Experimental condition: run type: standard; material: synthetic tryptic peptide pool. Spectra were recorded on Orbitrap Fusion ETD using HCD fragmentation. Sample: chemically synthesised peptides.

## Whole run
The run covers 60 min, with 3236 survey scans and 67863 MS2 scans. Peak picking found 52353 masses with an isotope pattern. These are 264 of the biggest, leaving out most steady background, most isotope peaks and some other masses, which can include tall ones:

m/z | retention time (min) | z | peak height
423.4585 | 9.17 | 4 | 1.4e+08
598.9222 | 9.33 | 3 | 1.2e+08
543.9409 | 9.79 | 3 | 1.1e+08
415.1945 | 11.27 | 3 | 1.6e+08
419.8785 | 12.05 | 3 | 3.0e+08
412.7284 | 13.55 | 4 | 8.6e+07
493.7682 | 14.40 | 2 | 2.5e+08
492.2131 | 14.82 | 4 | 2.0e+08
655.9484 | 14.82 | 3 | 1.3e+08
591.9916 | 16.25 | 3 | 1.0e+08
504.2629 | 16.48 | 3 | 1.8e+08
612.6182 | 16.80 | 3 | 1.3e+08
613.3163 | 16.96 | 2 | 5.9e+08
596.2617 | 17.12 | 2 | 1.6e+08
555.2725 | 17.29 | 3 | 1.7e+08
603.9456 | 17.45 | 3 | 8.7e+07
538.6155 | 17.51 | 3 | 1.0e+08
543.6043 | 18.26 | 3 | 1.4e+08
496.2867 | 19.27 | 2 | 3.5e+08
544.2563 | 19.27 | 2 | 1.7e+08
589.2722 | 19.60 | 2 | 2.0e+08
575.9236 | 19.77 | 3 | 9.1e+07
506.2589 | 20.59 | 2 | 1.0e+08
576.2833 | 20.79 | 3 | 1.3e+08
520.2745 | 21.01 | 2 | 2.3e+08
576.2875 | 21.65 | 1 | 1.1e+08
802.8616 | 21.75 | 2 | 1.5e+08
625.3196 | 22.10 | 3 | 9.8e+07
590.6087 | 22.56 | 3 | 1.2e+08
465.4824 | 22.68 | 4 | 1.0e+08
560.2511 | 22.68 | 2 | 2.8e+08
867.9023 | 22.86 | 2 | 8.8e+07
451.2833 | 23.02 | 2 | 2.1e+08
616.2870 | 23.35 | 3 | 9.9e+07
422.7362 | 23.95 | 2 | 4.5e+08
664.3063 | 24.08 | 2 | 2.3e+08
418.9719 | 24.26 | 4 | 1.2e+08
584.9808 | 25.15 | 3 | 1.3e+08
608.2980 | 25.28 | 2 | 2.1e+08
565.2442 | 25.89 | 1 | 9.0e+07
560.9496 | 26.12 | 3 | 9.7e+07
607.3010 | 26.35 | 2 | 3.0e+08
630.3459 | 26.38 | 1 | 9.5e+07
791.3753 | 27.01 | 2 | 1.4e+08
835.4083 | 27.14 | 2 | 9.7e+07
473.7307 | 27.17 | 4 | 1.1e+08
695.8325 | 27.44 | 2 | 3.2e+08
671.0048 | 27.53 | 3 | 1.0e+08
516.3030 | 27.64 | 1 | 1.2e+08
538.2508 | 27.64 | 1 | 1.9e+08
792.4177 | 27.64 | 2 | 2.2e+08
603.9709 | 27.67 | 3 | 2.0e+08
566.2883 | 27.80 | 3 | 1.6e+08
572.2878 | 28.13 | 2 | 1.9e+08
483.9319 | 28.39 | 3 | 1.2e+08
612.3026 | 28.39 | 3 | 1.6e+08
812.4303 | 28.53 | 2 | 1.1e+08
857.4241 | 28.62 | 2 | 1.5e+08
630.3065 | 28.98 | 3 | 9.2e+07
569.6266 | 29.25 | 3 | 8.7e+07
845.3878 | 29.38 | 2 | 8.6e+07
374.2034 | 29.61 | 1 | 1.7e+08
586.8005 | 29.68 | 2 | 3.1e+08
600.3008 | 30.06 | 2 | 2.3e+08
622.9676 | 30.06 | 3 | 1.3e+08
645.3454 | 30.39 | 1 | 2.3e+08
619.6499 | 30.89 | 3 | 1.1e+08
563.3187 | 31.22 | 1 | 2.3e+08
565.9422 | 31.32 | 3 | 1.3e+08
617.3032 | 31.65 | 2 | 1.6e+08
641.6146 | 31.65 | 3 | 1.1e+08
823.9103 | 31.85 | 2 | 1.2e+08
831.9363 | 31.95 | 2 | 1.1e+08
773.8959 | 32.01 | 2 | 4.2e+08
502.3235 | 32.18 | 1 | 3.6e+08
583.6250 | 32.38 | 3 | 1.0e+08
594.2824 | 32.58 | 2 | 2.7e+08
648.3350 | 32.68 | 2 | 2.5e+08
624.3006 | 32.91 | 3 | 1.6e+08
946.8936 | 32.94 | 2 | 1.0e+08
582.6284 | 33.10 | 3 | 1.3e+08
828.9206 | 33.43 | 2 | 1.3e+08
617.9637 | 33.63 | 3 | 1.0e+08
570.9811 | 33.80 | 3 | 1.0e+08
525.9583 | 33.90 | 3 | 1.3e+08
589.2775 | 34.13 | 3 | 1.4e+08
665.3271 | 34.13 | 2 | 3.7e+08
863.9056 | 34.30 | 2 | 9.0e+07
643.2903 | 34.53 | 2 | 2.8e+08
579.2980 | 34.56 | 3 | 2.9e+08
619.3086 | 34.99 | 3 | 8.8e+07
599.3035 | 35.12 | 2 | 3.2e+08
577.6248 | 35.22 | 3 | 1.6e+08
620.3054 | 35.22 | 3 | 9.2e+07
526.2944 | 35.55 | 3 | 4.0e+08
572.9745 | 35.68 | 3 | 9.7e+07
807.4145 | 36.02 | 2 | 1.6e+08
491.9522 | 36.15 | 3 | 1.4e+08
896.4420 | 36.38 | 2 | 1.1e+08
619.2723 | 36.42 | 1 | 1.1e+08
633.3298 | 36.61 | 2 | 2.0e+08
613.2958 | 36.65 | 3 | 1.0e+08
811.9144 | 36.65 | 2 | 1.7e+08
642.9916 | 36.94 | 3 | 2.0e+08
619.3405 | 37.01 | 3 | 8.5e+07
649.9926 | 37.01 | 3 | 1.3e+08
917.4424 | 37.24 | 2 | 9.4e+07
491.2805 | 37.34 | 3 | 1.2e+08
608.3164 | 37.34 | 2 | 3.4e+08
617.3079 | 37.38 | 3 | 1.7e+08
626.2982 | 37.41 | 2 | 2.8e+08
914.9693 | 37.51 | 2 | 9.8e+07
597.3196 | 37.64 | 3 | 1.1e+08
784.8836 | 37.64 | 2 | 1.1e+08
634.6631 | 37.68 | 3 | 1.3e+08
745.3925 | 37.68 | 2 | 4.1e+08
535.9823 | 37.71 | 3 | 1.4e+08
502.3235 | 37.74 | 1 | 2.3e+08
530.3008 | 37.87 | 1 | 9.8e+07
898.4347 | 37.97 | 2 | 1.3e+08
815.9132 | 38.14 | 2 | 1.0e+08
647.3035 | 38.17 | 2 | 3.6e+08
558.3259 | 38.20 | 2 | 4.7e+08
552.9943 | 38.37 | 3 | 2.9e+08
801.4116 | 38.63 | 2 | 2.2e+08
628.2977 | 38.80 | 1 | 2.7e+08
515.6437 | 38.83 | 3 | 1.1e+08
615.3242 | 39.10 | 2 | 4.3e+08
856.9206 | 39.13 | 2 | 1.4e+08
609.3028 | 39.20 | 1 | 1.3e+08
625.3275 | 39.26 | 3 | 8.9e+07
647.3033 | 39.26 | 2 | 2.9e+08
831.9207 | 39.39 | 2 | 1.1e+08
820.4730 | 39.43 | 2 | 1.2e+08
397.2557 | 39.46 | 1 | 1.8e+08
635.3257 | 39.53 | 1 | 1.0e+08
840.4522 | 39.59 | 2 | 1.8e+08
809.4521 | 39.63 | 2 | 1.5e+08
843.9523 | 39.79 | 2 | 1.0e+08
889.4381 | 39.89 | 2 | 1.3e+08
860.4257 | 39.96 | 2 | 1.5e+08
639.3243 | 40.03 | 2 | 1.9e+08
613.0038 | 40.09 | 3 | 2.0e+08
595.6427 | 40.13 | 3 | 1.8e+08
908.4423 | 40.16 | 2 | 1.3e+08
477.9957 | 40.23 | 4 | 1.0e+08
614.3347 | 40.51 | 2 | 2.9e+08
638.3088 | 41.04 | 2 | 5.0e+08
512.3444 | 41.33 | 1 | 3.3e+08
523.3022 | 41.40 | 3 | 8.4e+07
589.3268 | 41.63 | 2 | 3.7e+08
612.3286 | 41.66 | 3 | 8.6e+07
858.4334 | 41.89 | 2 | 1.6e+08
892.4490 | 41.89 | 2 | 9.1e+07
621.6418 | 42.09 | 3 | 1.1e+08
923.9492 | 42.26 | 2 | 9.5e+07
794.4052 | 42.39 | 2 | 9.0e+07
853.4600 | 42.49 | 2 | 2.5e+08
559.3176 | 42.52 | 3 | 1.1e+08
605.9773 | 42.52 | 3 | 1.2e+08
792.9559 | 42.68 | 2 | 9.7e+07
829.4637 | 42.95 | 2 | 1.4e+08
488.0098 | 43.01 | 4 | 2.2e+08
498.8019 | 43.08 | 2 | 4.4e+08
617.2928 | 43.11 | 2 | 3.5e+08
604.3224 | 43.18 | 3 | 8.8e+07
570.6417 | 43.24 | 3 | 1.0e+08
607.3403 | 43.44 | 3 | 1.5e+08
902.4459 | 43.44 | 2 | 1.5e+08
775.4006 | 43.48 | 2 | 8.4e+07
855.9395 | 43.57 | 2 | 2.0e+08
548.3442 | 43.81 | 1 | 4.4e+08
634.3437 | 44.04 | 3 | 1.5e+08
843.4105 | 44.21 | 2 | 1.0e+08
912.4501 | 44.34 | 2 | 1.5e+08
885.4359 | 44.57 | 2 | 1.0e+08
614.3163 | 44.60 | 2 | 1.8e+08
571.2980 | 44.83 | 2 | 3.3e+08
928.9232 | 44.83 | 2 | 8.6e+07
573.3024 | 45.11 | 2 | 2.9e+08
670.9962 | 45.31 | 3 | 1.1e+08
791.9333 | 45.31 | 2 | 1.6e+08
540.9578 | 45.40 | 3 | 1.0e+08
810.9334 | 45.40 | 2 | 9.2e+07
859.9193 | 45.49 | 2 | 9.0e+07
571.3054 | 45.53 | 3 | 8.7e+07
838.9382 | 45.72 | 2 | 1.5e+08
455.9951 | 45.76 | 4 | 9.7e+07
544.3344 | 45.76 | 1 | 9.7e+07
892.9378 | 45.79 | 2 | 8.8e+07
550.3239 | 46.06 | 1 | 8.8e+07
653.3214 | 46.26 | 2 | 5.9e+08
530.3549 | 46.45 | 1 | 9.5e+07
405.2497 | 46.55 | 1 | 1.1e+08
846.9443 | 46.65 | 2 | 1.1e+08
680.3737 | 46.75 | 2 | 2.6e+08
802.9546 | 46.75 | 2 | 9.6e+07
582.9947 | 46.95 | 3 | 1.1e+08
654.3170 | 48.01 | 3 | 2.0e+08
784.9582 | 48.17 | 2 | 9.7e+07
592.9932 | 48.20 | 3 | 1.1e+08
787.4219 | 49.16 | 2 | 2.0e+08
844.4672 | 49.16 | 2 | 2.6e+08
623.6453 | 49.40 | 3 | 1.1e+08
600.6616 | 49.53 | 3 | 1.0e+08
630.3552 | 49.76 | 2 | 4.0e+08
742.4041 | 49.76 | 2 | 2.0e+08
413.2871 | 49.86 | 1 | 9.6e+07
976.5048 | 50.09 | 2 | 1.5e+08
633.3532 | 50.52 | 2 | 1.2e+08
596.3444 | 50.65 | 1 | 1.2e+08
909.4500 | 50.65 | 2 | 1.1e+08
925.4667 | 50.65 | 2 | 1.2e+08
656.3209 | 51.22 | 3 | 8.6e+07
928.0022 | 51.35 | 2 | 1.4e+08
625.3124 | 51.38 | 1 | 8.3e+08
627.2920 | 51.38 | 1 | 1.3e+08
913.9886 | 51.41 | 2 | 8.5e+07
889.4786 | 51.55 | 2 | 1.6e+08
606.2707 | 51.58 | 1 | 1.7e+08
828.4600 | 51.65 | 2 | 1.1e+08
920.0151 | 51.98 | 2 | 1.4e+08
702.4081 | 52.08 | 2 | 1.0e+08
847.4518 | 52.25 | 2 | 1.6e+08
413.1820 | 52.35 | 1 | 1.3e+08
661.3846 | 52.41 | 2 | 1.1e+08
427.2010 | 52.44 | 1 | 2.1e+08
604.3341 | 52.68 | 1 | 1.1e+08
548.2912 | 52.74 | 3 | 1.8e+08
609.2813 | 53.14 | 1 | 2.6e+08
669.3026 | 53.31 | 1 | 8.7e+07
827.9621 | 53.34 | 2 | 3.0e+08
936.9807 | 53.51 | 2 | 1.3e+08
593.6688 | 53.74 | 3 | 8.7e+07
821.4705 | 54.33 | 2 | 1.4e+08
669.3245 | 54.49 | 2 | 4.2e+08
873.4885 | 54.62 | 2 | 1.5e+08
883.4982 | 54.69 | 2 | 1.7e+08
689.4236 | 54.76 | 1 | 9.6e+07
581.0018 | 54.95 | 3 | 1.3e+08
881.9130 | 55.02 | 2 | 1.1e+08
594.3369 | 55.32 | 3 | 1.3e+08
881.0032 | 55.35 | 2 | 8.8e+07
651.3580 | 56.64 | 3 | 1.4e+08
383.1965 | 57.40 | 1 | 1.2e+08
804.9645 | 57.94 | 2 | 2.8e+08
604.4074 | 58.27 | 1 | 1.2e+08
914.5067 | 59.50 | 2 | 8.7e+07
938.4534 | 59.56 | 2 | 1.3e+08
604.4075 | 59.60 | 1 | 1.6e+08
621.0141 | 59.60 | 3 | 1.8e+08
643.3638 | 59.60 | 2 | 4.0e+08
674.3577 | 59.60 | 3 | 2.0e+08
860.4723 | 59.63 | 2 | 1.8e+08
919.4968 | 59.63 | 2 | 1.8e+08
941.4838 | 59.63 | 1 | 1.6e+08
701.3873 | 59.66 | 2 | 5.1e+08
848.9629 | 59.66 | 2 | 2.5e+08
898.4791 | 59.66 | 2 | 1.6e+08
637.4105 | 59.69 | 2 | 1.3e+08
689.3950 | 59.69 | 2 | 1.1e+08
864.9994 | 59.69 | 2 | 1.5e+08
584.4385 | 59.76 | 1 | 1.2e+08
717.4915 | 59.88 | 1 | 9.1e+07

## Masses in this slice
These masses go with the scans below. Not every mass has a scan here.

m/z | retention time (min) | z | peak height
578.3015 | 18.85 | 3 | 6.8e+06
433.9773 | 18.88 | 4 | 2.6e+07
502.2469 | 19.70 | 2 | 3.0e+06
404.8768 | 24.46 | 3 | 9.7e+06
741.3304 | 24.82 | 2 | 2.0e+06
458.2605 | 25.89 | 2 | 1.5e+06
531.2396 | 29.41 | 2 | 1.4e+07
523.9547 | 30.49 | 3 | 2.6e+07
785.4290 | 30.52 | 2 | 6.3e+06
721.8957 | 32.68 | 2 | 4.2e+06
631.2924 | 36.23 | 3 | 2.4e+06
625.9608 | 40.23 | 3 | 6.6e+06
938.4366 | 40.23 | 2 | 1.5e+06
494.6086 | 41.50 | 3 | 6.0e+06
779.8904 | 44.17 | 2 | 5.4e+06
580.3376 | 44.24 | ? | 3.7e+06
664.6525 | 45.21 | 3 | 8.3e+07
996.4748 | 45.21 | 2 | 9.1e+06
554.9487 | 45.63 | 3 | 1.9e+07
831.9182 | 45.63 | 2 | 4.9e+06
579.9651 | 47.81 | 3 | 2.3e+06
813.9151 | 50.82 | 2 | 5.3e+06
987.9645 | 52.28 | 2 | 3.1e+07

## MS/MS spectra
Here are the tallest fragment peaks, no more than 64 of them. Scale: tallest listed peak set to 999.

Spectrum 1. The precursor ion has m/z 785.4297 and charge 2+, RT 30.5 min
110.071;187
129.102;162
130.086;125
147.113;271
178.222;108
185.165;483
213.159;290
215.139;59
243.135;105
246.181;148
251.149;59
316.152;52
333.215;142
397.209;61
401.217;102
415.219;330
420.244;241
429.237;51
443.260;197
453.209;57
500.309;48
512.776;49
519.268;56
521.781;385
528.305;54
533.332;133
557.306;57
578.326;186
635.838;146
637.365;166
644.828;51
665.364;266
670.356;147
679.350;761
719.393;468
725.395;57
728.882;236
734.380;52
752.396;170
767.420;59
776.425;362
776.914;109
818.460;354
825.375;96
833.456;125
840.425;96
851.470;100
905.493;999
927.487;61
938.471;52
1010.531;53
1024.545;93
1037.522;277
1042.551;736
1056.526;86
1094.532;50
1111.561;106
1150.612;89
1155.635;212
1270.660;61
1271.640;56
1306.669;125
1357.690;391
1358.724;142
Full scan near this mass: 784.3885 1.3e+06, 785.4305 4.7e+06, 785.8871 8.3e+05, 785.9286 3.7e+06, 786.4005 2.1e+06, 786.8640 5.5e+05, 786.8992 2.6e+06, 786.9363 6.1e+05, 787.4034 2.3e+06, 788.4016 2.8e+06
Annotated peaks: y1 +K at 147.113; y2 +V at 246.181; y3 +S at 333.215; y4 +S at 420.244; y5 +I at 533.332; y7 +GE at 719.393; y8 +V at 818.460; y9 +S at 905.493; y10 +H at 1042.551; y10(2+) at 521.781; y11 +L at 1155.635; y11(2+) at 578.326; y12 +D at 1270.660; y12(2+) at 635.838; y13 +S at 1357.690; y13(2+) at 679.350; y14(2+) +V at 728.882; b2 +IV at 213.159; b4 +SD at 415.219; b5 +L at 528.305; b6 +H at 665.364; b7 +S at 752.396; b8 +V at 851.470; b10 +GE at 1037.522; b10(2+) at 519.268; b11 +I at 1150.612; y1-18 at 129.102; y1-17 at 130.086; y8-17(2+) at 401.217; y10-18 at 1024.545; y10-18(2+) at 512.776; y13-18(2+) at 670.356; b4-18 at 397.209; b7-18 at 734.380; b8-18 at 833.456; b13-18 at 1306.669; a2 at 185.165; a5 at 500.309; a6 at 637.365; precursor-18(2+) at 776.425; precursor-17(2+) at 776.914; internal EI-28 at 215.139; internal EI at 243.135; internal LH at 251.149; internal SDL at 316.152; internal SDLH at 453.209; imm. H at 110.071
Best match: IVSDLHSVGEISSVK (0.99)

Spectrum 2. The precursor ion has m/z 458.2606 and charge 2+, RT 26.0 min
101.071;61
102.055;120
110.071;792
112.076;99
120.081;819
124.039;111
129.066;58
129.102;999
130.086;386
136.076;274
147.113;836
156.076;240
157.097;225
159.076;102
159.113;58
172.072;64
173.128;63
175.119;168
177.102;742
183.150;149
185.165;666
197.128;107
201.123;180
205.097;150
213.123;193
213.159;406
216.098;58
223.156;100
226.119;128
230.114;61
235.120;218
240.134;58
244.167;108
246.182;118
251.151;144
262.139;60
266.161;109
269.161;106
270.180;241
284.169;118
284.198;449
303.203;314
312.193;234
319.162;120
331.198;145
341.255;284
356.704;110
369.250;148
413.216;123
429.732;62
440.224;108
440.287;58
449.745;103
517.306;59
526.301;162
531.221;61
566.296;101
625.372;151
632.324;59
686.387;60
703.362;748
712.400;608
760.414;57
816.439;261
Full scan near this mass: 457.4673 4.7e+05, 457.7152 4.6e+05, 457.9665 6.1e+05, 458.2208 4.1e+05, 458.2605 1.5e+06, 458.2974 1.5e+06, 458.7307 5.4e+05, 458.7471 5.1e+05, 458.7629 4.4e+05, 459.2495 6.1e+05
Annotated peaks: y1 +K at 147.113; y2 +D at 262.139; y3 +G at 319.162; y6 +DVV at 632.324; y7 +A at 703.362; y8 +L at 816.439; b2 +VL at 213.159; b3 +A at 284.198; y1-18 at 129.102; y1-17 at 130.086; a2 at 185.165; precursor-17(2+) at 449.745
Best match: VLADVVGDK (0.99)

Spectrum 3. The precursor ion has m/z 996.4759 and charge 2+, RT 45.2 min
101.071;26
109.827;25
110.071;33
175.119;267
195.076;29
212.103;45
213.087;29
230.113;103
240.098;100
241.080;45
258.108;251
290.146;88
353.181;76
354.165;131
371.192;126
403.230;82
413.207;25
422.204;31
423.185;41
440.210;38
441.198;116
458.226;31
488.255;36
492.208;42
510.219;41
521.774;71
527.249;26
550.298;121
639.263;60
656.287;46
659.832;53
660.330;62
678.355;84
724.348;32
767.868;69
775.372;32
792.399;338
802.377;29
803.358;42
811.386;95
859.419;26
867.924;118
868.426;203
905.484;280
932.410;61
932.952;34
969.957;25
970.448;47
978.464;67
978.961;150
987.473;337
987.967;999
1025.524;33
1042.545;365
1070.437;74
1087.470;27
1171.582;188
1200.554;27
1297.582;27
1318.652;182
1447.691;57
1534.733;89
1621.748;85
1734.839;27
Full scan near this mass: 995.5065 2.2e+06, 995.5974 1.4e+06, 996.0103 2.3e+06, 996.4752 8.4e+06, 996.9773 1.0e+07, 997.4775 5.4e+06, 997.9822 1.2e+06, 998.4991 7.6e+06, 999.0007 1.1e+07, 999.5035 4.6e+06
Annotated peaks: y1 +R at 175.119; y2 +D at 290.146; y3 +L at 403.230; y4 +F at 550.298; y5 +Q at 678.355; y6 +N at 792.399; y7 +L at 905.484; y8 +H at 1042.545; y8(2+) at 521.774; y9 +E at 1171.582; y10 +F at 1318.652; y10(2+) at 659.832; y11 +E at 1447.691; y11(2+) at 724.348; y12 +S at 1534.733; y12(2+) at 767.868; y13 +S at 1621.748; y13(2+) at 811.386; y14 +L at 1734.839; y14(2+) at 867.924; b2 +QE at 258.108; b3 +L at 371.192; b4 +S at 458.226; b9 at 1087.470; b10 +L at 1200.554; y6-17 at 775.372; y8-17 at 1025.524; y13-18(2+) at 802.377; y14-17(2+) at 859.419; b2-18 at 240.098; b2-17 at 241.080; b3-18 at 353.181; b3-17 at 354.165; b4-18 at 440.210; b4-17 at 441.198; b5-18 at 527.249; b6-18 at 656.287; b7-18 at 803.358; b9-17 at 1070.437; a1 at 101.071; a2 at 230.113; precursor-18(2+) at 987.473; precursor-17(2+) at 987.967; imm. H at 110.071; y10(2+) M+1 at 660.330; y14(2+) M+1 at 868.426
Best match: QELSSEFEHLNQFLDR (0.99)

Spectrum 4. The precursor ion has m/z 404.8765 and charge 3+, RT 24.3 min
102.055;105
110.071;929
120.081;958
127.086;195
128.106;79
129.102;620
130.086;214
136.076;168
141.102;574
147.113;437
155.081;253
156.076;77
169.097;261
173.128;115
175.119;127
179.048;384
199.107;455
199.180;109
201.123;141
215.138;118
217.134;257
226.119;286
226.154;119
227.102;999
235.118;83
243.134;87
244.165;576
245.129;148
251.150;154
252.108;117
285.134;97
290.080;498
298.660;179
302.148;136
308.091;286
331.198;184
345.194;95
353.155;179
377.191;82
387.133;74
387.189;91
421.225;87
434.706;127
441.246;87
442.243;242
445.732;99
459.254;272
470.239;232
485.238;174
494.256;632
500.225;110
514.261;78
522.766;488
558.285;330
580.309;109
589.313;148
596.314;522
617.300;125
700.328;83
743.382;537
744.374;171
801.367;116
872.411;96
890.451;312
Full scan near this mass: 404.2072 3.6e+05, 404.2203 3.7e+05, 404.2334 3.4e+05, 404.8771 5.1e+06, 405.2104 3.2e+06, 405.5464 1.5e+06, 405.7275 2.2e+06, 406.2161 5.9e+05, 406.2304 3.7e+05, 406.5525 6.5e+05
Annotated peaks: y1 +K at 147.113; y2 +P at 244.165; y4 +NT at 459.254; y5 +H at 596.314; y5(2+) at 298.660; y6 +F at 743.382; y7 +F at 890.451; y7(2+) at 445.732; y8(2+) +P at 494.256; y9(2+) +G at 522.766; y10(2+) +A at 558.285; b2 +PA at 169.097; b3 +G at 226.119; b5 +PF at 470.239; b8(2+) +FHN at 434.706; y1-18 at 129.102; y1-17 at 130.086; y2-18 at 226.154; y4-18 at 441.246; a2 at 141.102; a5 at 442.243; internal GP-28 at 127.086; internal GP at 155.081; internal TP at 199.107; internal PF-28 at 217.134; internal PF at 245.129; internal HN at 252.108; internal FH at 285.134; internal GPF at 302.148; internal HNT at 353.155; internal FHNT at 500.225; imm. H at 110.071; imm. F at 120.081; y6 M+1 at 744.374
Best match: PAGPFFHNTPK (0.99)

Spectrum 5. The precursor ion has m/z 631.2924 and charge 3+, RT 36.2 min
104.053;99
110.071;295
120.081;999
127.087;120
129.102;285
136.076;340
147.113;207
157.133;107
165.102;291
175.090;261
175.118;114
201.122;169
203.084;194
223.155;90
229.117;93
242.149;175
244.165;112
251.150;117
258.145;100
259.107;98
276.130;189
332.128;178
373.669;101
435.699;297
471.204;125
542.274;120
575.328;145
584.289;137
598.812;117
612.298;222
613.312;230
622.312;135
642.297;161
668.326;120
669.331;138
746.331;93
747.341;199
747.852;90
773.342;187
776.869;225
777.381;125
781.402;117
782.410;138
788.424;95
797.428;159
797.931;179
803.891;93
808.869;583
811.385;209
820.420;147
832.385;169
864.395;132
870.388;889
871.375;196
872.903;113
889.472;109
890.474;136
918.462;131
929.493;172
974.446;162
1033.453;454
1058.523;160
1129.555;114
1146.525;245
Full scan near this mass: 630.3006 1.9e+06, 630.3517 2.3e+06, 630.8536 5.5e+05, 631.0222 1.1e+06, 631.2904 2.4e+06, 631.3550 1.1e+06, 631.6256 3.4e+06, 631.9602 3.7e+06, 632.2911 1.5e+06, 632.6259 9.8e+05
Annotated peaks: y1 +R at 175.118; y4 +FYG at 542.274; y5 +A at 613.312; y6 +C(cam) at 773.342; y7 +P at 870.388; y7(2+) at 435.699; y8 +Y at 1033.453; y9 +I at 1146.525; y10(2+) +H at 642.297; y13(2+) +SM(ox)V at 808.869; y14(2+) +Q at 872.903; b2 +FQ at 276.130; b6 at 746.331; b6(2+) at 373.669; y13-64(2+) at 776.869; y14-17(2+) at 864.395; b2-17 at 259.107; internal HI-28 at 223.155; internal HI at 251.150; internal SM(ox)VH at 471.204; imm. M at 104.053; imm. H at 110.071; imm. F at 120.081; imm. Y at 136.076; y13-64(2+) M+1 at 777.381
Best match: FQSM(ox)VHIYPC(cam)AFYGR (0.99)

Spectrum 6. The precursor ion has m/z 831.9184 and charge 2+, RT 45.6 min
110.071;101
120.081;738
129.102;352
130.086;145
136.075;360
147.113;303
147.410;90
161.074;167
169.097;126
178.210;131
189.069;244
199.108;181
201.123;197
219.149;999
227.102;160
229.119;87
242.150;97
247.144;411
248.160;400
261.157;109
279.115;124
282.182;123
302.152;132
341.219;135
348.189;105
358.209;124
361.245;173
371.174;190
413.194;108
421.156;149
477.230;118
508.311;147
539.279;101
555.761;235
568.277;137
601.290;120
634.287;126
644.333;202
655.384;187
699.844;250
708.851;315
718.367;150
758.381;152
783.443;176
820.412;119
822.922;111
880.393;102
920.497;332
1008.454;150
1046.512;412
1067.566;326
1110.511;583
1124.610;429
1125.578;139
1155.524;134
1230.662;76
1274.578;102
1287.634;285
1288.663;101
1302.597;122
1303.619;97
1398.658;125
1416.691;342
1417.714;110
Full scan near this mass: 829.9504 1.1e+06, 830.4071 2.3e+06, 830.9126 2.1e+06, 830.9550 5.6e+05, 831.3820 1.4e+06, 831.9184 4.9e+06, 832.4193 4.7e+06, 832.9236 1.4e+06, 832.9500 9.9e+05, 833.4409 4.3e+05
Annotated peaks: y1 +K at 147.113; y2 +T at 248.160; y3 +L at 361.245; y4 +F at 508.311; y5 +F at 655.384; y6 +Q at 783.443; y7 +H at 920.497; y8 +F at 1067.566; y10 +GY at 1287.634; y10(2+) at 644.333; y11 +E at 1416.691; y11(2+) at 708.851; y12(2+) +V at 758.381; b2 +FV at 247.144; b7 at 880.393; b8 +Q at 1008.454; b9 +F at 1155.524; b10 +F at 1302.597; y1-18 at 129.102; y1-17 at 130.086; b11-17 at 1398.658; a2 at 219.149; a3 at 348.189; precursor-18(2+) at 822.922; internal VE-28 at 201.123; internal VE at 229.119; internal FL at 261.157; internal FHQ at 413.194; imm. H at 110.071; imm. F at 120.081; imm. Y at 136.075; b10 M+1 at 1303.619; y11 M+1 at 1417.714
Best match: FVEGYFHQFFLTK (0.99)

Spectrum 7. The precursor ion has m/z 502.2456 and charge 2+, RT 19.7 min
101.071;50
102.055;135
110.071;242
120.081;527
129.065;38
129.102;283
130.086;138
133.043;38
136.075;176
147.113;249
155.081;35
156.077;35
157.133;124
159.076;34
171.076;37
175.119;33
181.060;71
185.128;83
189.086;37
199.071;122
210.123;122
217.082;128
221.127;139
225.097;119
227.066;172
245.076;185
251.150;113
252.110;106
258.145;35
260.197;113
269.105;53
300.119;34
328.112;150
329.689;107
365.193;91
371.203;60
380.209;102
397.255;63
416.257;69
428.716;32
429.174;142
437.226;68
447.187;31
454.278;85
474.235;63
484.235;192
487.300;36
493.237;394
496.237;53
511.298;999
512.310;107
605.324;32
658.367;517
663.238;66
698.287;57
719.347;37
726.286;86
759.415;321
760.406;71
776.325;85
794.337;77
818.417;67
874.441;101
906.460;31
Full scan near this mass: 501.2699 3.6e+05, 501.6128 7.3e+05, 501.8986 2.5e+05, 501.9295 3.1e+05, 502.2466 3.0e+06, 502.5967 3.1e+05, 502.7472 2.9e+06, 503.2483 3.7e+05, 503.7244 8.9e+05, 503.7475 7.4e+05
Annotated peaks: y1 +K at 147.113; y2 +L at 260.197; y3 +H at 397.255; y4 +G at 454.278; y5 +G at 511.298; y6 +F at 658.367; y6(2+) at 329.689; y7 +T at 759.415; y7(2+) at 380.209; y8 +D at 874.441; b2 +ED at 245.076; y1-18 at 129.102; y1-17 at 130.086; y7-18(2+) at 371.203; y8-18(2+) at 428.716; b2-18 at 227.066; b3-18 at 328.112; b7-18 at 726.286; a1 at 102.055; a2 at 217.082; precursor-18(2+) at 493.237; internal HL at 251.150; internal GGH at 252.110; internal GGHL at 365.193; imm. H at 110.071; imm. F at 120.081; y5 M+1 at 512.310; y7 M+1 at 760.406
Best match: EDTFGGHLK (0.99)

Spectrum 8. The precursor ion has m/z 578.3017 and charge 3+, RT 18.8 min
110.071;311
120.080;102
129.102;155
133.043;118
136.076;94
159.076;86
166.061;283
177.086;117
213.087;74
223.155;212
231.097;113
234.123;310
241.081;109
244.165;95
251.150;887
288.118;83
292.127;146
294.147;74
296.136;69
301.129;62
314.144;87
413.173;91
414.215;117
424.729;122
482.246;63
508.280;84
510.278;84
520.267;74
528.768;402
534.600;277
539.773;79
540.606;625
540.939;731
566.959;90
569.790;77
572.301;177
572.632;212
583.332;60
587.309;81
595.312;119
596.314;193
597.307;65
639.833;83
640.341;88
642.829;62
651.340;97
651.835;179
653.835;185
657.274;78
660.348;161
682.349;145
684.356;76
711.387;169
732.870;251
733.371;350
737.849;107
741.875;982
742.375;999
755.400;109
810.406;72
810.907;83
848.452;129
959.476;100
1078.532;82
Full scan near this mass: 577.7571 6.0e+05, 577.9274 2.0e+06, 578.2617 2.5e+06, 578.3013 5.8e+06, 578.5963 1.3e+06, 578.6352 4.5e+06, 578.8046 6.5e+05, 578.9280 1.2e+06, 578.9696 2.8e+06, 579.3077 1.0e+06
Annotated peaks: y2 +TG at 177.086; y3 +H at 314.144; y5 +RI at 583.332; y6 +Q at 711.387; y7 +H at 848.452; y7(2+) at 424.729; y9 +TE at 1078.532; y9(2+) at 539.773; y10(2+) +L at 596.314; y11(2+) +Q at 660.348; y12(2+) +Y at 741.875; y13(2+) +H at 810.406; y13(3+) at 540.606; b2 +LH at 251.150; b3 +Y at 414.215; b10(2+) at 653.835; y2-18 at 159.076; y3-18 at 296.136; y8-18 at 959.476; y10-18(2+) at 587.309; y11-18(2+) at 651.340; y11-17(2+) at 651.835; y12-18(2+) at 732.870; y12-17(2+) at 733.371; a2 at 223.155; precursor-18(3+) at 572.301; precursor-17(3+) at 572.632; internal TE-18 at 213.087; internal TE at 231.097; internal YQ at 292.127; internal HY at 301.129; imm. H at 110.071; imm. Y at 136.076; y13(3+) M+1 at 540.939; y12(2+) M+1 at 742.375; y13(2+) M+1 at 810.907
Best match: LHYQLTEHQRIHTG (0.99)

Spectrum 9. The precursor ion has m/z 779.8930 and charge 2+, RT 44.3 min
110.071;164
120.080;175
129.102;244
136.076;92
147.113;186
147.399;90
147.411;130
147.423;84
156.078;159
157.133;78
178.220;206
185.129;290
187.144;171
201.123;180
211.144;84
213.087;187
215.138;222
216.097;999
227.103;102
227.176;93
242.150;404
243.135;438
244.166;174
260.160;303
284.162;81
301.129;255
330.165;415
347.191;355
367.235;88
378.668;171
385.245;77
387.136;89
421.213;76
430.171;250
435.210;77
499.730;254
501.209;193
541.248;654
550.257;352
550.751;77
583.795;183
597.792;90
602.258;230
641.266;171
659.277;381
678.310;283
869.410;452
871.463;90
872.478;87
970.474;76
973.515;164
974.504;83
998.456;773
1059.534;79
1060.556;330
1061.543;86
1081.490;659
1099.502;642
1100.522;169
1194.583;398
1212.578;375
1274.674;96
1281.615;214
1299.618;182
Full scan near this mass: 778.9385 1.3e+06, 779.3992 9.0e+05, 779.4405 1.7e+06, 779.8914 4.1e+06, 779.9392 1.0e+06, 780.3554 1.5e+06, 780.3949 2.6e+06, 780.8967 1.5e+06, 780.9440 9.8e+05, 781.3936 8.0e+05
Annotated peaks: y2 +QL at 260.160; y3 +S at 347.191; b2 +YH at 301.129; b3 +E at 430.171; b4 +A at 501.209; b5 +T at 602.258; b6 +G at 659.277; b7(2+) +P at 378.668; b8 +L at 869.410; b8(2+) at 435.210; b9 +E at 998.456; b9(2+) at 499.730; b10 +T at 1099.502; b10(2+) at 550.257; b11 +I at 1212.578; b12 +S at 1299.618; y2-18 at 242.150; y2-17 at 243.135; y3-17 at 330.165; b6-18 at 641.266; b10-18 at 1081.490; b10-18(2+) at 541.248; b11-18 at 1194.583; b11-18(2+) at 597.792; b12-18 at 1281.615; internal TI-28 at 187.144; internal IS at 201.123; internal PL at 211.144; internal TI at 215.138; internal SQ at 216.097; imm. H at 110.071; imm. Y at 136.076; b10(2+) M+1 at 550.751; b10 M+1 at 1100.522
Best match: YHEATGPLETISQL (0.99)

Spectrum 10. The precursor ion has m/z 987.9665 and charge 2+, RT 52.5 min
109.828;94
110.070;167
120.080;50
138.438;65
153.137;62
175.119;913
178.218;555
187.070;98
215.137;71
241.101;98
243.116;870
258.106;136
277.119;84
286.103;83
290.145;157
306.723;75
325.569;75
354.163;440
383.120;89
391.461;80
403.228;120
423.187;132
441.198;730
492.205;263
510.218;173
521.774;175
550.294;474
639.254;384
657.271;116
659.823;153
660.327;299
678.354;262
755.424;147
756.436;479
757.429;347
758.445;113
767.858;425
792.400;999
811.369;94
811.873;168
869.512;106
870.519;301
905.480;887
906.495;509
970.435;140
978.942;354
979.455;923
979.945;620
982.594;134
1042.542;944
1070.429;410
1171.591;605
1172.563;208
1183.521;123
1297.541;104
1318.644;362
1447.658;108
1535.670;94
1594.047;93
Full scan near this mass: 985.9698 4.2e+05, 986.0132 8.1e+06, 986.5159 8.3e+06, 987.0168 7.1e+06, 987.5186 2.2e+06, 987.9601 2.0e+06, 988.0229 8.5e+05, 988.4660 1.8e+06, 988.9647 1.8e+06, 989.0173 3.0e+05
Relative to scan 3, the neutral mass is about 17.02 Da lighter. Shared peaks include that scan's y7, y8, y8(2+), y9, y10, y10(2+), y12(2+) and y13(2+). Moved by the same mass: scan 3's b4 to 441.198, b9 to 1070.429, b10 to 1183.521.
Annotated peaks: y1 +R at 175.119; y2 +D at 290.145; y3 +L at 403.228; y4 +F at 550.294; y5 +Q at 678.354; y6 +N at 792.400; y7 +L at 905.480; y8 +H at 1042.542; y8(2+) at 521.774; y9 +E at 1171.591; y10 +F at 1318.644; y10(2+) at 659.823; y12(2+) +SE at 767.858; y13(2+) +S at 811.369; b3 +(pyro)-QEL at 354.163; b4 +S at 441.198; b6 +SE at 657.271; b9 +FEH at 1070.429; b10 +L at 1183.521; b11 +N at 1297.541; b4-18 at 423.187; b5-18 at 510.218; b6-18 at 639.254; precursor-18(2+) at 978.942; precursor-17(2+) at 979.455; internal EF at 277.119; imm. H at 110.070; imm. F at 120.080; y13(2+) M+1 at 811.873; y7 M+1 at 906.495; precursor-17(2+) M+1 at 979.945
Best match: (pyro)-QELSSEFEHLNQFLDR (0.99)

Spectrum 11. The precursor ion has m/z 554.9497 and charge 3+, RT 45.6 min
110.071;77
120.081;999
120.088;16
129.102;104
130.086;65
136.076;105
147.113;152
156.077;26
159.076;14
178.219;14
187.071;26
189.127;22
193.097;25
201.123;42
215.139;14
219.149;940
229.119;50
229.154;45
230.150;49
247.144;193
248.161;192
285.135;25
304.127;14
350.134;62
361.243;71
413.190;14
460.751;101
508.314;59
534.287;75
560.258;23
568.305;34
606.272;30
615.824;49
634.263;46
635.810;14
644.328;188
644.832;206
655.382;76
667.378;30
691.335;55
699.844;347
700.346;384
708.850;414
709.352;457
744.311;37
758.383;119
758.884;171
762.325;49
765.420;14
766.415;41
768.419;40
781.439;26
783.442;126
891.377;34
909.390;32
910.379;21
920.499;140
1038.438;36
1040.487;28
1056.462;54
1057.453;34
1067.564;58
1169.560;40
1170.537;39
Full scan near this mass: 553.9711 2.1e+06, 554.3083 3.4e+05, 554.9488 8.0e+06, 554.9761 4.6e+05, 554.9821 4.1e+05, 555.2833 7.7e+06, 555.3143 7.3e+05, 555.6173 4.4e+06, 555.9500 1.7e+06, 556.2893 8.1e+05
Same neutral mass as scan 6, at another charge and at about the same time. Shared peaks include scan 6's y4, y5, y6, y7, y8, y10(2+), y11(2+) and y12(2+).
Annotated peaks: y1 +K at 147.113; y2 +T at 248.161; y3 +L at 361.243; y4 +F at 508.314; y5 +F at 655.382; y6 +Q at 783.442; y7 +H at 920.499; y7(2+) at 460.751; y8 +F at 1067.564; y8(2+) at 534.287; y9(2+) +Y at 615.824; y10(2+) +G at 644.328; y11(2+) +E at 708.850; y12(2+) +V at 758.383; b2 +FV at 247.144; y1-18 at 129.102; y1-17 at 130.086; y2-18 at 230.150; y6-18 at 765.420; y6-17 at 766.415; y10-17(2+) at 635.810; y11-17(2+) at 700.346; a2 at 219.149; internal EG-28 at 159.076; internal EG at 187.071; internal VE-28 at 201.123; internal LT at 215.139; internal VE at 229.119; internal FH at 285.135; internal EGY at 350.134; internal FHQ at 413.190; internal FHQF at 560.258; imm. H at 110.071; imm. F at 120.081; imm. Y at 136.076; y10(2+) M+1 at 644.832; y11(2+) M+1 at 709.352; y12(2+) M+1 at 758.884
Best match: FVEGYFHQFFLTK (0.99)

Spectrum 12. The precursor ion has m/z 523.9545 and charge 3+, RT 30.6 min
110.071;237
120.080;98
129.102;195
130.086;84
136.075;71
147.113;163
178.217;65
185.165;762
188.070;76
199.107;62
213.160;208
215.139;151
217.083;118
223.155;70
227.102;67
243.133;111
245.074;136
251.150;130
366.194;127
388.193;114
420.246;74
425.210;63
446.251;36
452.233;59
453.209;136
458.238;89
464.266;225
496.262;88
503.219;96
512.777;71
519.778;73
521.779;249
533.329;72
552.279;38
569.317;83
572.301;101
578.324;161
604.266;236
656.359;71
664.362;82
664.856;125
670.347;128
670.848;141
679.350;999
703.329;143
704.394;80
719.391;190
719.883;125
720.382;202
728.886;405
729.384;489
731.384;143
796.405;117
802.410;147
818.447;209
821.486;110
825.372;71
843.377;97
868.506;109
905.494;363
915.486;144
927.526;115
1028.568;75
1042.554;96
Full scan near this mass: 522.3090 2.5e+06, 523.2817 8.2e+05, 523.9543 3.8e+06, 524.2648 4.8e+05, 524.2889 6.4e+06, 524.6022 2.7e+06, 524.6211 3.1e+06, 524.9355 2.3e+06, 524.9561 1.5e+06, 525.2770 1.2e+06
The same neutral mass as scan 1, at another charge and at about the same time. Shared peaks include that scan's y5, y7, y9, y10, y10(2+), y11(2+), y13(2+) and y14(2+).
Annotated peaks: y1 +K at 147.113; y4 +SSV at 420.246; y5 +I at 533.329; y7 +GE at 719.391; y9 +SV at 905.494; y10 +H at 1042.554; y10(2+) at 521.779; y11(2+) +L at 578.324; y13(2+) +SD at 679.350; y14(2+) +V at 728.886; b2 +IV at 213.160; y1-18 at 129.102; y1-17 at 130.086; y10-18(2+) at 512.777; y11-18(2+) at 569.317; y13-18(2+) at 670.347; y14-18(2+) at 719.883; a2 at 185.165; internal EI-28 at 215.139; internal LH-28 at 223.155; internal EI at 243.133; internal LH at 251.150; internal SDLH at 453.209; imm. H at 110.071; y13-18(2+) M+1 at 670.848; y14-18(2+) M+1 at 720.382; y14(2+) M+1 at 729.384
Best match: IVSDLHSVGEISSVK (0.99)

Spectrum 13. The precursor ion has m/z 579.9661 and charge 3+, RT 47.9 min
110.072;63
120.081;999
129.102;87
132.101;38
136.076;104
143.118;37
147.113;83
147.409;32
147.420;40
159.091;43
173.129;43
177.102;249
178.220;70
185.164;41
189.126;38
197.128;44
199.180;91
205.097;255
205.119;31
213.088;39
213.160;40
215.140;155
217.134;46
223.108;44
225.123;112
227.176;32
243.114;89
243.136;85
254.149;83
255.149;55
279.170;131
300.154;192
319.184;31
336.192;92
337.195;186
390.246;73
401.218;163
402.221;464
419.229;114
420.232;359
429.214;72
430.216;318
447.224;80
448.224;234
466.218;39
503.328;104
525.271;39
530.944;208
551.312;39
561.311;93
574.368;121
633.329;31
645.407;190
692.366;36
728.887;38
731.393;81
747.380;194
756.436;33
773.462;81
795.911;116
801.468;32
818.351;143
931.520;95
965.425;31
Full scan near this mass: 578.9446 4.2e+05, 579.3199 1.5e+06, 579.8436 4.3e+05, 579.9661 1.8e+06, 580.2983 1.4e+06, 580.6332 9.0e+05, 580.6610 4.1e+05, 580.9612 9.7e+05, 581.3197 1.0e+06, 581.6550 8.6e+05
Annotated peaks: y1 +K at 147.113; y3 +SR at 390.246; y4 +I at 503.328; y5 +A at 574.368; y6 +A at 645.407; y7 +Q at 773.462; y11(2+) at 633.329; y13(2+) +DL at 747.380; y14(2+) +P at 795.911; y14(3+) at 530.944; b7 at 818.351; b8 +F at 965.425; y1-18 at 129.102; y5-17(2+) at 279.170; y7-17 at 756.436; a2 at 217.134; imm. F at 120.081
Best match: FPDLESEFQAAISRK (0.50) / FPDLESEFQAALSRK (0.50)
Mass alone cannot separate the I and L versions.

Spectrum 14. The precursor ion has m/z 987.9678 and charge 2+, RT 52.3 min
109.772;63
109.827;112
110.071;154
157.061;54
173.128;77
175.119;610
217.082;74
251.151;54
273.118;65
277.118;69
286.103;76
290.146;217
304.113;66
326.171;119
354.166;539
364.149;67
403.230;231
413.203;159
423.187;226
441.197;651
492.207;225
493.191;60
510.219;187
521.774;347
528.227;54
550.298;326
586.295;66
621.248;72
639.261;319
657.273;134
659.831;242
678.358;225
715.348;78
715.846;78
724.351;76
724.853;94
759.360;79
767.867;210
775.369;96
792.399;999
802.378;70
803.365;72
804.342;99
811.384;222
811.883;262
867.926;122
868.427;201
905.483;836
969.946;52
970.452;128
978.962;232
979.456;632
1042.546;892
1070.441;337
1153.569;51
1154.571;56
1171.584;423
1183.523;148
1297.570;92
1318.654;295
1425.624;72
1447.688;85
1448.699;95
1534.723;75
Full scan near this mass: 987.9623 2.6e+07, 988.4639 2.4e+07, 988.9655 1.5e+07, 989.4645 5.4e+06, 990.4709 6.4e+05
The same precursor as scan 10 and at about the same time. Shared peaks include that scan's y7, y8, y8(2+), y9, y10, y10(2+), y12(2+) and y13(2+).
Annotated peaks: y1 +R at 175.119; y2 +D at 290.146; y3 +L at 403.230; y4 +F at 550.298; y5 +Q at 678.358; y6 +N at 792.399; y7 +L at 905.483; y8 +H at 1042.546; y8(2+) at 521.774; y9 +E at 1171.584; y9(2+) at 586.295; y10 +F at 1318.654; y10(2+) at 659.831; y11 +E at 1447.688; y11(2+) at 724.351; y12 +S at 1534.723; y12(2+) at 767.867; y13(2+) +S at 811.384; y14(2+) +L at 867.926; b3 +(pyro)-QEL at 354.166; b4 +S at 441.197; b5 +S at 528.227; b6 +E at 657.273; b7 +F at 804.342; b9 +EH at 1070.441; b10 +L at 1183.523; b11 +N at 1297.570; b12 +Q at 1425.624; y2-17 at 273.118; y6-17 at 775.369; y9-18 at 1153.569; y11-18(2+) at 715.348; y12-17(2+) at 759.360; y13-18(2+) at 802.378; b4-18 at 423.187; b5-18 at 510.219; b6-18 at 639.261; a3 at 326.171; a4 at 413.203; precursor-18(2+) at 978.962; precursor-17(2+) at 979.456; internal SE at 217.082; internal HL at 251.151; internal EF at 277.118; internal SSE-18 at 286.103; internal SSE at 304.113; internal SEF at 364.149; internal SEFE at 493.191; imm. H at 110.071; y11-18(2+) M+1 at 715.846; y11(2+) M+1 at 724.853; y13(2+) M+1 at 811.883; y14(2+) M+1 at 868.427; y9-18 M+1 at 1154.571; y11 M+1 at 1448.699
Best match: (pyro)-QELSSEFEHLNQFLDR (0.99)

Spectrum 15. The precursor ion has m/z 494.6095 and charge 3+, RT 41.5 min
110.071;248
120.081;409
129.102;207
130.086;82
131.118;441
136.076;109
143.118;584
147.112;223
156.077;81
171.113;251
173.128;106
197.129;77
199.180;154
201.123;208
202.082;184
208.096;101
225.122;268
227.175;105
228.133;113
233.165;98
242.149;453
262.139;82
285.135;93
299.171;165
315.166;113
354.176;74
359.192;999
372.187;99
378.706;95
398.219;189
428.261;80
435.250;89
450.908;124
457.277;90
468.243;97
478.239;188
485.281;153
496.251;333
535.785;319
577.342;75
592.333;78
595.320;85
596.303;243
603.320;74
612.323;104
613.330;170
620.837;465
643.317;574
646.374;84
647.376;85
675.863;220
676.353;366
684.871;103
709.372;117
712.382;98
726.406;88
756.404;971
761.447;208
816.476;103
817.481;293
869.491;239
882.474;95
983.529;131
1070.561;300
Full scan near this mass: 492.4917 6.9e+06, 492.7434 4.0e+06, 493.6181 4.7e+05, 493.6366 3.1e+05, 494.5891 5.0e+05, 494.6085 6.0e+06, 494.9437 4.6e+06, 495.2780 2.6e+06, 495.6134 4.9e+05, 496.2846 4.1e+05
Annotated peaks: y1 +K at 147.112; y2 +D at 262.139; y3 +P at 359.192; y4 +H at 496.251; y5 +F at 643.317; y6 +L at 756.404; y6(2+) at 378.706; y7 +I at 869.491; y7(2+) at 435.250; y8 +N at 983.529; y9 +S at 1070.561; y9(2+) at 535.785; y10(2+) +L at 592.333; y11(2+) +G at 620.837; y12(2+) +Q at 684.871; b2 +LQ at 242.149; b3 +G at 299.171; b6 +LSN at 613.330; y1-18 at 129.102; y1-17 at 130.086; y4-18 at 478.239; y11-17(2+) at 612.323; y12-18(2+) at 675.863; y12-17(2+) at 676.353; b2-17 at 225.122; b6-18 at 595.320; b6-17 at 596.303; internal GL-28 at 143.118; internal GL at 171.113; internal LS-28 at 173.128; internal IL-28 at 199.180; internal LS at 201.123; internal SN at 202.082; internal IL at 227.175; internal NI at 228.133; internal FH at 285.135; internal LSN at 315.166; internal GLSN at 372.187; internal LFH at 398.219; imm. H at 110.071; imm. F at 120.081
Best match: LQGLSNILFHPDK (0.99)

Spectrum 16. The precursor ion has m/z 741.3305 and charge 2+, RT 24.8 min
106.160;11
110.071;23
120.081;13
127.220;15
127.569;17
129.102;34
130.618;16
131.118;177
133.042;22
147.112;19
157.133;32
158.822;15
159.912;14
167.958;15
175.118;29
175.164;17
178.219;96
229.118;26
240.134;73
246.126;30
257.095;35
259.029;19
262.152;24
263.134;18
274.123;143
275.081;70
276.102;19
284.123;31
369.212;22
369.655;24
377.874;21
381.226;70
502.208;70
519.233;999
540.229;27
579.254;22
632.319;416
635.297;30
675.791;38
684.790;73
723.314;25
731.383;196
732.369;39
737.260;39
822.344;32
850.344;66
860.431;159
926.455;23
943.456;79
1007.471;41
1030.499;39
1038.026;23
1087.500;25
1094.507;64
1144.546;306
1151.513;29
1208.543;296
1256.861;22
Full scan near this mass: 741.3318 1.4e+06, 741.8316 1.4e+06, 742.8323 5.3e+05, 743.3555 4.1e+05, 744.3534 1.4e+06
Annotated peaks: y1 +R at 175.118; y2 +S at 262.152; y4 +PC(cam) at 519.233; y5 +L at 632.319; y6 +V at 731.383; y7 +E at 860.431; y8 +M(ox) at 1007.471; y9 +S at 1094.507; y10 +G at 1151.513; y11 +G at 1208.543; y12(2+) +C(cam) at 684.790; b2 +LC(cam) at 274.123; b8 at 850.344; y4-17 at 502.208; y8-64 at 943.456; y9-64 at 1030.499; y11-64 at 1144.546; y12-18(2+) at 675.791; a2 at 246.126; a8 at 822.344; internal EV at 229.118; internal C(cam)GG at 275.081; imm. C(cam) at 133.042
Best match: LC(cam)GGSM(ox)EVLPC(cam)SR (0.99)

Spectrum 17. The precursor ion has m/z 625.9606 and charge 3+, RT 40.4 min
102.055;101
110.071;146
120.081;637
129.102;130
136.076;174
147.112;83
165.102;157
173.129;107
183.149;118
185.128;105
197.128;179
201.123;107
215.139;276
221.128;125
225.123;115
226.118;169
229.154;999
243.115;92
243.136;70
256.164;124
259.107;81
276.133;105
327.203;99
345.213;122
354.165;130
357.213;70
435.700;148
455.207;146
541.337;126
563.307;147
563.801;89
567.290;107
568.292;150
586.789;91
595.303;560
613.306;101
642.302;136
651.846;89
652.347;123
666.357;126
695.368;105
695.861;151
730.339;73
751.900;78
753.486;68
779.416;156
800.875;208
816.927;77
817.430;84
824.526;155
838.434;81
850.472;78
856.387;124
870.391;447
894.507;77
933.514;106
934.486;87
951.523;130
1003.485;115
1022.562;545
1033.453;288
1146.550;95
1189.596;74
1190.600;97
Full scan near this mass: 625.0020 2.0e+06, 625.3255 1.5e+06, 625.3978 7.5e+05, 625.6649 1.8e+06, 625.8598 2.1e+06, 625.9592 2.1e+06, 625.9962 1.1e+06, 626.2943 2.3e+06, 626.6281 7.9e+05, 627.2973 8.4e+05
Relative to scan 5, the neutral mass is about 16.00 Da lighter. Recurring here: that scan's b2, y5, y7, y7(2+), y8, y9 and y10(2+). Shifted by that mass, divided by the ion's charge: scan 5's b6 to 730.339, y13(2+) to 800.875.
Annotated peaks: y5 at 613.306; y7 +PC(cam) at 870.391; y7(2+) at 435.700; y8 +Y at 1033.453; y9 +I at 1146.550; y10(2+) +H at 642.302; y13(2+) +SMV at 800.875; b2 +FQ at 276.133; b6 at 730.339; y14-17(2+) at 856.387; b2-17 at 259.107; internal SMVH at 455.207; imm. H at 110.071; imm. F at 120.081; imm. Y at 136.076
Best match: FQSMVHIYPC(cam)AFYGR (0.90)

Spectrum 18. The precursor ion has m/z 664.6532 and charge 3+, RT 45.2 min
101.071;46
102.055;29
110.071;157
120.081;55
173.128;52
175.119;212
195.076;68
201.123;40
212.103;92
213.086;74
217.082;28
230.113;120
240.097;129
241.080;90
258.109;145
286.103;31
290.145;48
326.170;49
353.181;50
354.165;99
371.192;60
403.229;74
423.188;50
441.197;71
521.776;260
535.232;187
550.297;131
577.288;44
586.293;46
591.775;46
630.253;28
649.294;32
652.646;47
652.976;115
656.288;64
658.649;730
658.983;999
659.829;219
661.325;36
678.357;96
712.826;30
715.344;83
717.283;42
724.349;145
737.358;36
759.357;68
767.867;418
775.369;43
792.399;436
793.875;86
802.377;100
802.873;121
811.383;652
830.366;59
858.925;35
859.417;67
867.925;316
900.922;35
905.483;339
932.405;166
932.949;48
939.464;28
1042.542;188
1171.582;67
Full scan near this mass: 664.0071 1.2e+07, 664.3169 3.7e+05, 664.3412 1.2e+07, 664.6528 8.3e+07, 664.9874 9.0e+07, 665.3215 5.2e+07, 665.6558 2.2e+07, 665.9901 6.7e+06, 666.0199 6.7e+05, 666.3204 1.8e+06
Same neutral mass as scan 3, at another charge and at about the same time. The peaks in common include that scan's y8, y8(2+), y9, y10(2+), y11(2+), y12(2+), y13(2+) and y14(2+).
Annotated peaks: y1 +R at 175.119; y2 +D at 290.145; y3 +L at 403.229; y4 +F at 550.297; y5 +Q at 678.357; y6 +N at 792.399; y7 +L at 905.483; y8 +H at 1042.542; y8(2+) at 521.776; y9 +E at 1171.582; y9(2+) at 586.293; y10(2+) +F at 659.829; y11(2+) +E at 724.349; y12(2+) +S at 767.867; y13(2+) +S at 811.383; y14(2+) +L at 867.925; b2 +QE at 258.109; b3 +L at 371.192; y5-17 at 661.325; y6-17 at 775.369; y9-18(2+) at 577.288; y11-18(2+) at 715.344; y12-17(2+) at 759.357; y13-18(2+) at 802.377; y13-17(2+) at 802.873; y14-18(2+) at 858.925; y14-17(2+) at 859.417; b2-18 at 240.097; b2-17 at 241.080; b3-18 at 353.181; b3-17 at 354.165; b4-17 at 441.197; b6-18 at 656.288; b8-18 at 932.405; b9-18(2+) at 535.232; b10-18(2+) at 591.775; b11-17(2+) at 649.294; b12-18(2+) at 712.826; a1 at 101.071; a2 at 230.113; precursor-18(3+) at 658.649; precursor-17(3+) at 658.983; internal LS-28 at 173.128; internal LS at 201.123; internal SE at 217.082; imm. E at 102.055; imm. H at 110.071; imm. F at 120.081
Best match: QELSSEFEHLNQFLDR (0.99)

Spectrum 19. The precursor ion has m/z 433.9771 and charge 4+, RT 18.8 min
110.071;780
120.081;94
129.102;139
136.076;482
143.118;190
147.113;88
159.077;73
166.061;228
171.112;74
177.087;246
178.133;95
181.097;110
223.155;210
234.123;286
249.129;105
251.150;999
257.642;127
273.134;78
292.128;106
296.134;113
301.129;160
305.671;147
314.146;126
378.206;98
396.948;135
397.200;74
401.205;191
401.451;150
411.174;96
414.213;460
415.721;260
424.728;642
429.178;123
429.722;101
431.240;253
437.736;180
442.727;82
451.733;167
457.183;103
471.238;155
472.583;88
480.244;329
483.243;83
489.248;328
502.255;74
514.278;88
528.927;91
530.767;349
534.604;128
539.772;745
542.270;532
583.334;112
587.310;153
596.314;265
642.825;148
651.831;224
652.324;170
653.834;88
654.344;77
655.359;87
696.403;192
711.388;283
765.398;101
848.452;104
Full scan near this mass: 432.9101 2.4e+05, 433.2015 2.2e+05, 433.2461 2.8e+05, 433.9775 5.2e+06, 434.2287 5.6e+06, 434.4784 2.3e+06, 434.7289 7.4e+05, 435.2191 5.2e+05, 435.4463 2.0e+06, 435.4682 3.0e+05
The same neutral mass as scan 8, in a different charge state and at about the same time. The peaks in common include scan 8's y2, y3, y5, y6, y7, y7(2+), y9(2+) and y10(2+).
Annotated peaks: y2 +TG at 177.087; y3 +H at 314.146; y5 +RI at 583.334; y6 +Q at 711.388; y7 +H at 848.452; y7(2+) at 424.728; y8(2+) +E at 489.248; y9(2+) +T at 539.772; y10(2+) +L at 596.314; b2 +LH at 251.150; b3 +Y at 414.213; b4 +Q at 542.270; b5 +L at 655.359; b10(2+) at 653.834; y2-18 at 159.077; y3-18 at 296.134; y7-18(2+) at 415.721; y8-18(2+) at 480.244; y9-18(2+) at 530.767; y10-18(2+) at 587.310; y11-17(2+) at 651.831; a2 at 223.155; a4 at 514.278; precursor-17(4+) at 429.722; internal HY-28 at 273.134; internal YQ at 292.128; internal HY at 301.129; imm. H at 110.071; imm. Y at 136.076; y11-17(2+) M+1 at 652.324; b10(2+) M+1 at 654.344
Best match: LHYQLTEHQRIHTG (0.99)

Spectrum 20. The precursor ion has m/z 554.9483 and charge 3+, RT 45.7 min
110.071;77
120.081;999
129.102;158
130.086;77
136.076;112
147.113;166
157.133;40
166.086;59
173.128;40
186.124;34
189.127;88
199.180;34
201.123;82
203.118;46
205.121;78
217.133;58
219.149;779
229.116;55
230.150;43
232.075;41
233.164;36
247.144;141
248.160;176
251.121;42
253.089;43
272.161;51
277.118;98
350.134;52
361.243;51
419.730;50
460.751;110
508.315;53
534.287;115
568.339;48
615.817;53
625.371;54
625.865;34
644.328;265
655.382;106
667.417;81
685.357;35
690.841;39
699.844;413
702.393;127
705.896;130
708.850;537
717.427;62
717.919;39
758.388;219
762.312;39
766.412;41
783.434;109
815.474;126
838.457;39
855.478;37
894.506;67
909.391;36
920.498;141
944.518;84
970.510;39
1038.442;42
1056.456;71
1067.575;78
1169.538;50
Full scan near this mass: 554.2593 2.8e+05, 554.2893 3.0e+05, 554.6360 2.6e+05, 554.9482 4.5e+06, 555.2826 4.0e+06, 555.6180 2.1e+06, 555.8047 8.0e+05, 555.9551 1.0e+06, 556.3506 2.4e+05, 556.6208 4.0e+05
Same neutral mass as scan 6, in a different charge state and at about the same time. Shared peaks include scan 6's y4, y5, y6, y7, y8, y10(2+), y11(2+) and y12(2+).
Annotated peaks: y1 +K at 147.113; y2 +T at 248.160; y3 +L at 361.243; y4 +F at 508.315; y5 +F at 655.382; y6 +Q at 783.434; y7 +H at 920.498; y7(2+) at 460.751; y8 +F at 1067.575; y8(2+) at 534.287; y9(2+) +Y at 615.817; y10(2+) +G at 644.328; y11(2+) +E at 708.850; y12(2+) +V at 758.388; b2 +FV at 247.144; y1-18 at 129.102; y1-17 at 130.086; y2-18 at 230.150; y6-17 at 766.412; a2 at 219.149; internal VE-28 at 201.123; internal VE at 229.116; internal EGY at 350.134; imm. H at 110.071; imm. F at 120.081; imm. Y at 136.076
Best match: FVEGYFHQFFLTK (0.99)

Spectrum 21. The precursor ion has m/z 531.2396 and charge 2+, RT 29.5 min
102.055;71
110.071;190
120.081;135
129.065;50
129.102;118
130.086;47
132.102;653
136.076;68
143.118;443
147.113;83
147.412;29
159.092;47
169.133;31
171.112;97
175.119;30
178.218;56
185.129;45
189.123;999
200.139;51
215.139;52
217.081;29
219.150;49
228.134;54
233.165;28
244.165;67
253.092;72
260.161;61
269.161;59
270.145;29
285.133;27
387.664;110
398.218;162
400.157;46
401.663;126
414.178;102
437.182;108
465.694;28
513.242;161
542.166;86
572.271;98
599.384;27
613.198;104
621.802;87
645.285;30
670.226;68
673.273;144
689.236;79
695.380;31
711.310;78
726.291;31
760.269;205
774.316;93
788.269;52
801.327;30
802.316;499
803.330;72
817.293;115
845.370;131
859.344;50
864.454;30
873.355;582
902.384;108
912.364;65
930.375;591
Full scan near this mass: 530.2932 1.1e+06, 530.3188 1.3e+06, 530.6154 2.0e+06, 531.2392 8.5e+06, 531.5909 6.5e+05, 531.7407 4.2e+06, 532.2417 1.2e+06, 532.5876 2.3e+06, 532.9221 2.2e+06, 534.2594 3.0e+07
Annotated peaks: y1 +L at 132.102; y2 +G at 189.123; y3 +A at 260.161; y7 at 801.327; b3 +IFH at 398.218; b4 +D at 513.242; b5 +C(cam) at 673.273; b6 +E at 802.316; b6(2+) at 401.663; b7 +A at 873.355; b7(2+) at 437.182; b8 +G at 930.375; b8(2+) at 465.694; y2-18 at 171.112; b8-18 at 912.364; a2 at 233.165; a5 at 645.285; a6 at 774.316; a7 at 845.370; a8 at 902.384; internal AG at 129.065; internal HD at 253.092; internal FH at 285.133; internal FHD at 400.157; internal HDC(cam)E at 542.166; imm. E at 102.055; imm. H at 110.071; imm. F at 120.081; b6 M+1 at 803.330
Best match: IFHDC(cam)EAGL (0.99)

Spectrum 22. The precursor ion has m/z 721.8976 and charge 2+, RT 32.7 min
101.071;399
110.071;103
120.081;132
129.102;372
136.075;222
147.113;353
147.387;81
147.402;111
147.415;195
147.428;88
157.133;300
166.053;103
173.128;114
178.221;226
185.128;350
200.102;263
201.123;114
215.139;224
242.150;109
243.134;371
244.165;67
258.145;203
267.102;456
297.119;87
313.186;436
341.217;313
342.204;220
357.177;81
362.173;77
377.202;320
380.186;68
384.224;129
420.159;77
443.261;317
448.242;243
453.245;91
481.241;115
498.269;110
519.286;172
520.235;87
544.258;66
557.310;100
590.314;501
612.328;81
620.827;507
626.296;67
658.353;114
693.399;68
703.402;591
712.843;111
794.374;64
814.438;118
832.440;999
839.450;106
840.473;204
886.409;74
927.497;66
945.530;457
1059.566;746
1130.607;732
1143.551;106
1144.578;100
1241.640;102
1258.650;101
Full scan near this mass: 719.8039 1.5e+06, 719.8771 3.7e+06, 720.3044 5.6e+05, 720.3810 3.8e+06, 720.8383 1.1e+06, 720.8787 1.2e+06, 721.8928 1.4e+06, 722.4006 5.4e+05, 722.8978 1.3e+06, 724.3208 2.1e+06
Annotated peaks: y1 +K at 147.113; y3 +TE at 377.202; y4 +A at 448.242; y5 +A at 519.286; y6 +A at 590.314; y7 +L at 703.402; y8 +E at 832.440; y9 +L at 945.530; y10 +N at 1059.566; y11 +A at 1130.607; y12 +Q at 1258.650; b2 +LA at 185.128; b3 +Q at 313.186; b4 +A at 384.224; b5 +N at 498.269; y1-18 at 129.102; y2-18 at 258.145; y8-18 at 814.438; y12-17 at 1241.640; y12-18(2+) at 620.827; b5-17 at 481.241; a2 at 157.133; internal AQ at 200.102; internal LE-28 at 215.139; internal LE at 243.134; internal NLE at 357.177; imm. Q at 101.071
Best match: LAQANLELAAATEK (0.99)

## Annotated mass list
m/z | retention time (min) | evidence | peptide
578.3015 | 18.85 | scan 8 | LHYQLTEHQRIHTG
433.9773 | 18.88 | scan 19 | LHYQLTEHQRIHTG
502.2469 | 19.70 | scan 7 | EDTFGGHLK
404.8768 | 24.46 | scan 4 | PAGPFFHNTPK
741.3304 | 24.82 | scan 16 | LC(cam)GGSM(ox)EVLPC(cam)SR
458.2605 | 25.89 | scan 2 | VLADVVGDK
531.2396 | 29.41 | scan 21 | IFHDC(cam)EAGL
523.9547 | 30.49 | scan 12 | IVSDLHSVGEISSVK
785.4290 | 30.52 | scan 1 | IVSDLHSVGEISSVK
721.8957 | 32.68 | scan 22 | LAQANLELAAATEK
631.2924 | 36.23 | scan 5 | FQSM(ox)VHIYPC(cam)AFYGR
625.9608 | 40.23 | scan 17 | FQSMVHIYPC(cam)AFYGR
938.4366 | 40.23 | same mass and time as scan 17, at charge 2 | FQSMVHIYPC(cam)AFYGR
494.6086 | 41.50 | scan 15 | LQGLSNILFHPDK
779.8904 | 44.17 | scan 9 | YHEATGPLETISQL
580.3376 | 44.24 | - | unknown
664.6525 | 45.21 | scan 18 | QELSSEFEHLNQFLDR
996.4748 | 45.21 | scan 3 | QELSSEFEHLNQFLDR
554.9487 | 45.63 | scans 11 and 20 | FVEGYFHQFFLTK
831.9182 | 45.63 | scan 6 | FVEGYFHQFFLTK
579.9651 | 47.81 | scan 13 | FPDLESEFQAAISRK (I or L uncertain)
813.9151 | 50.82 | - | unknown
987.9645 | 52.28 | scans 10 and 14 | (pyro)-QELSSEFEHLNQFLDR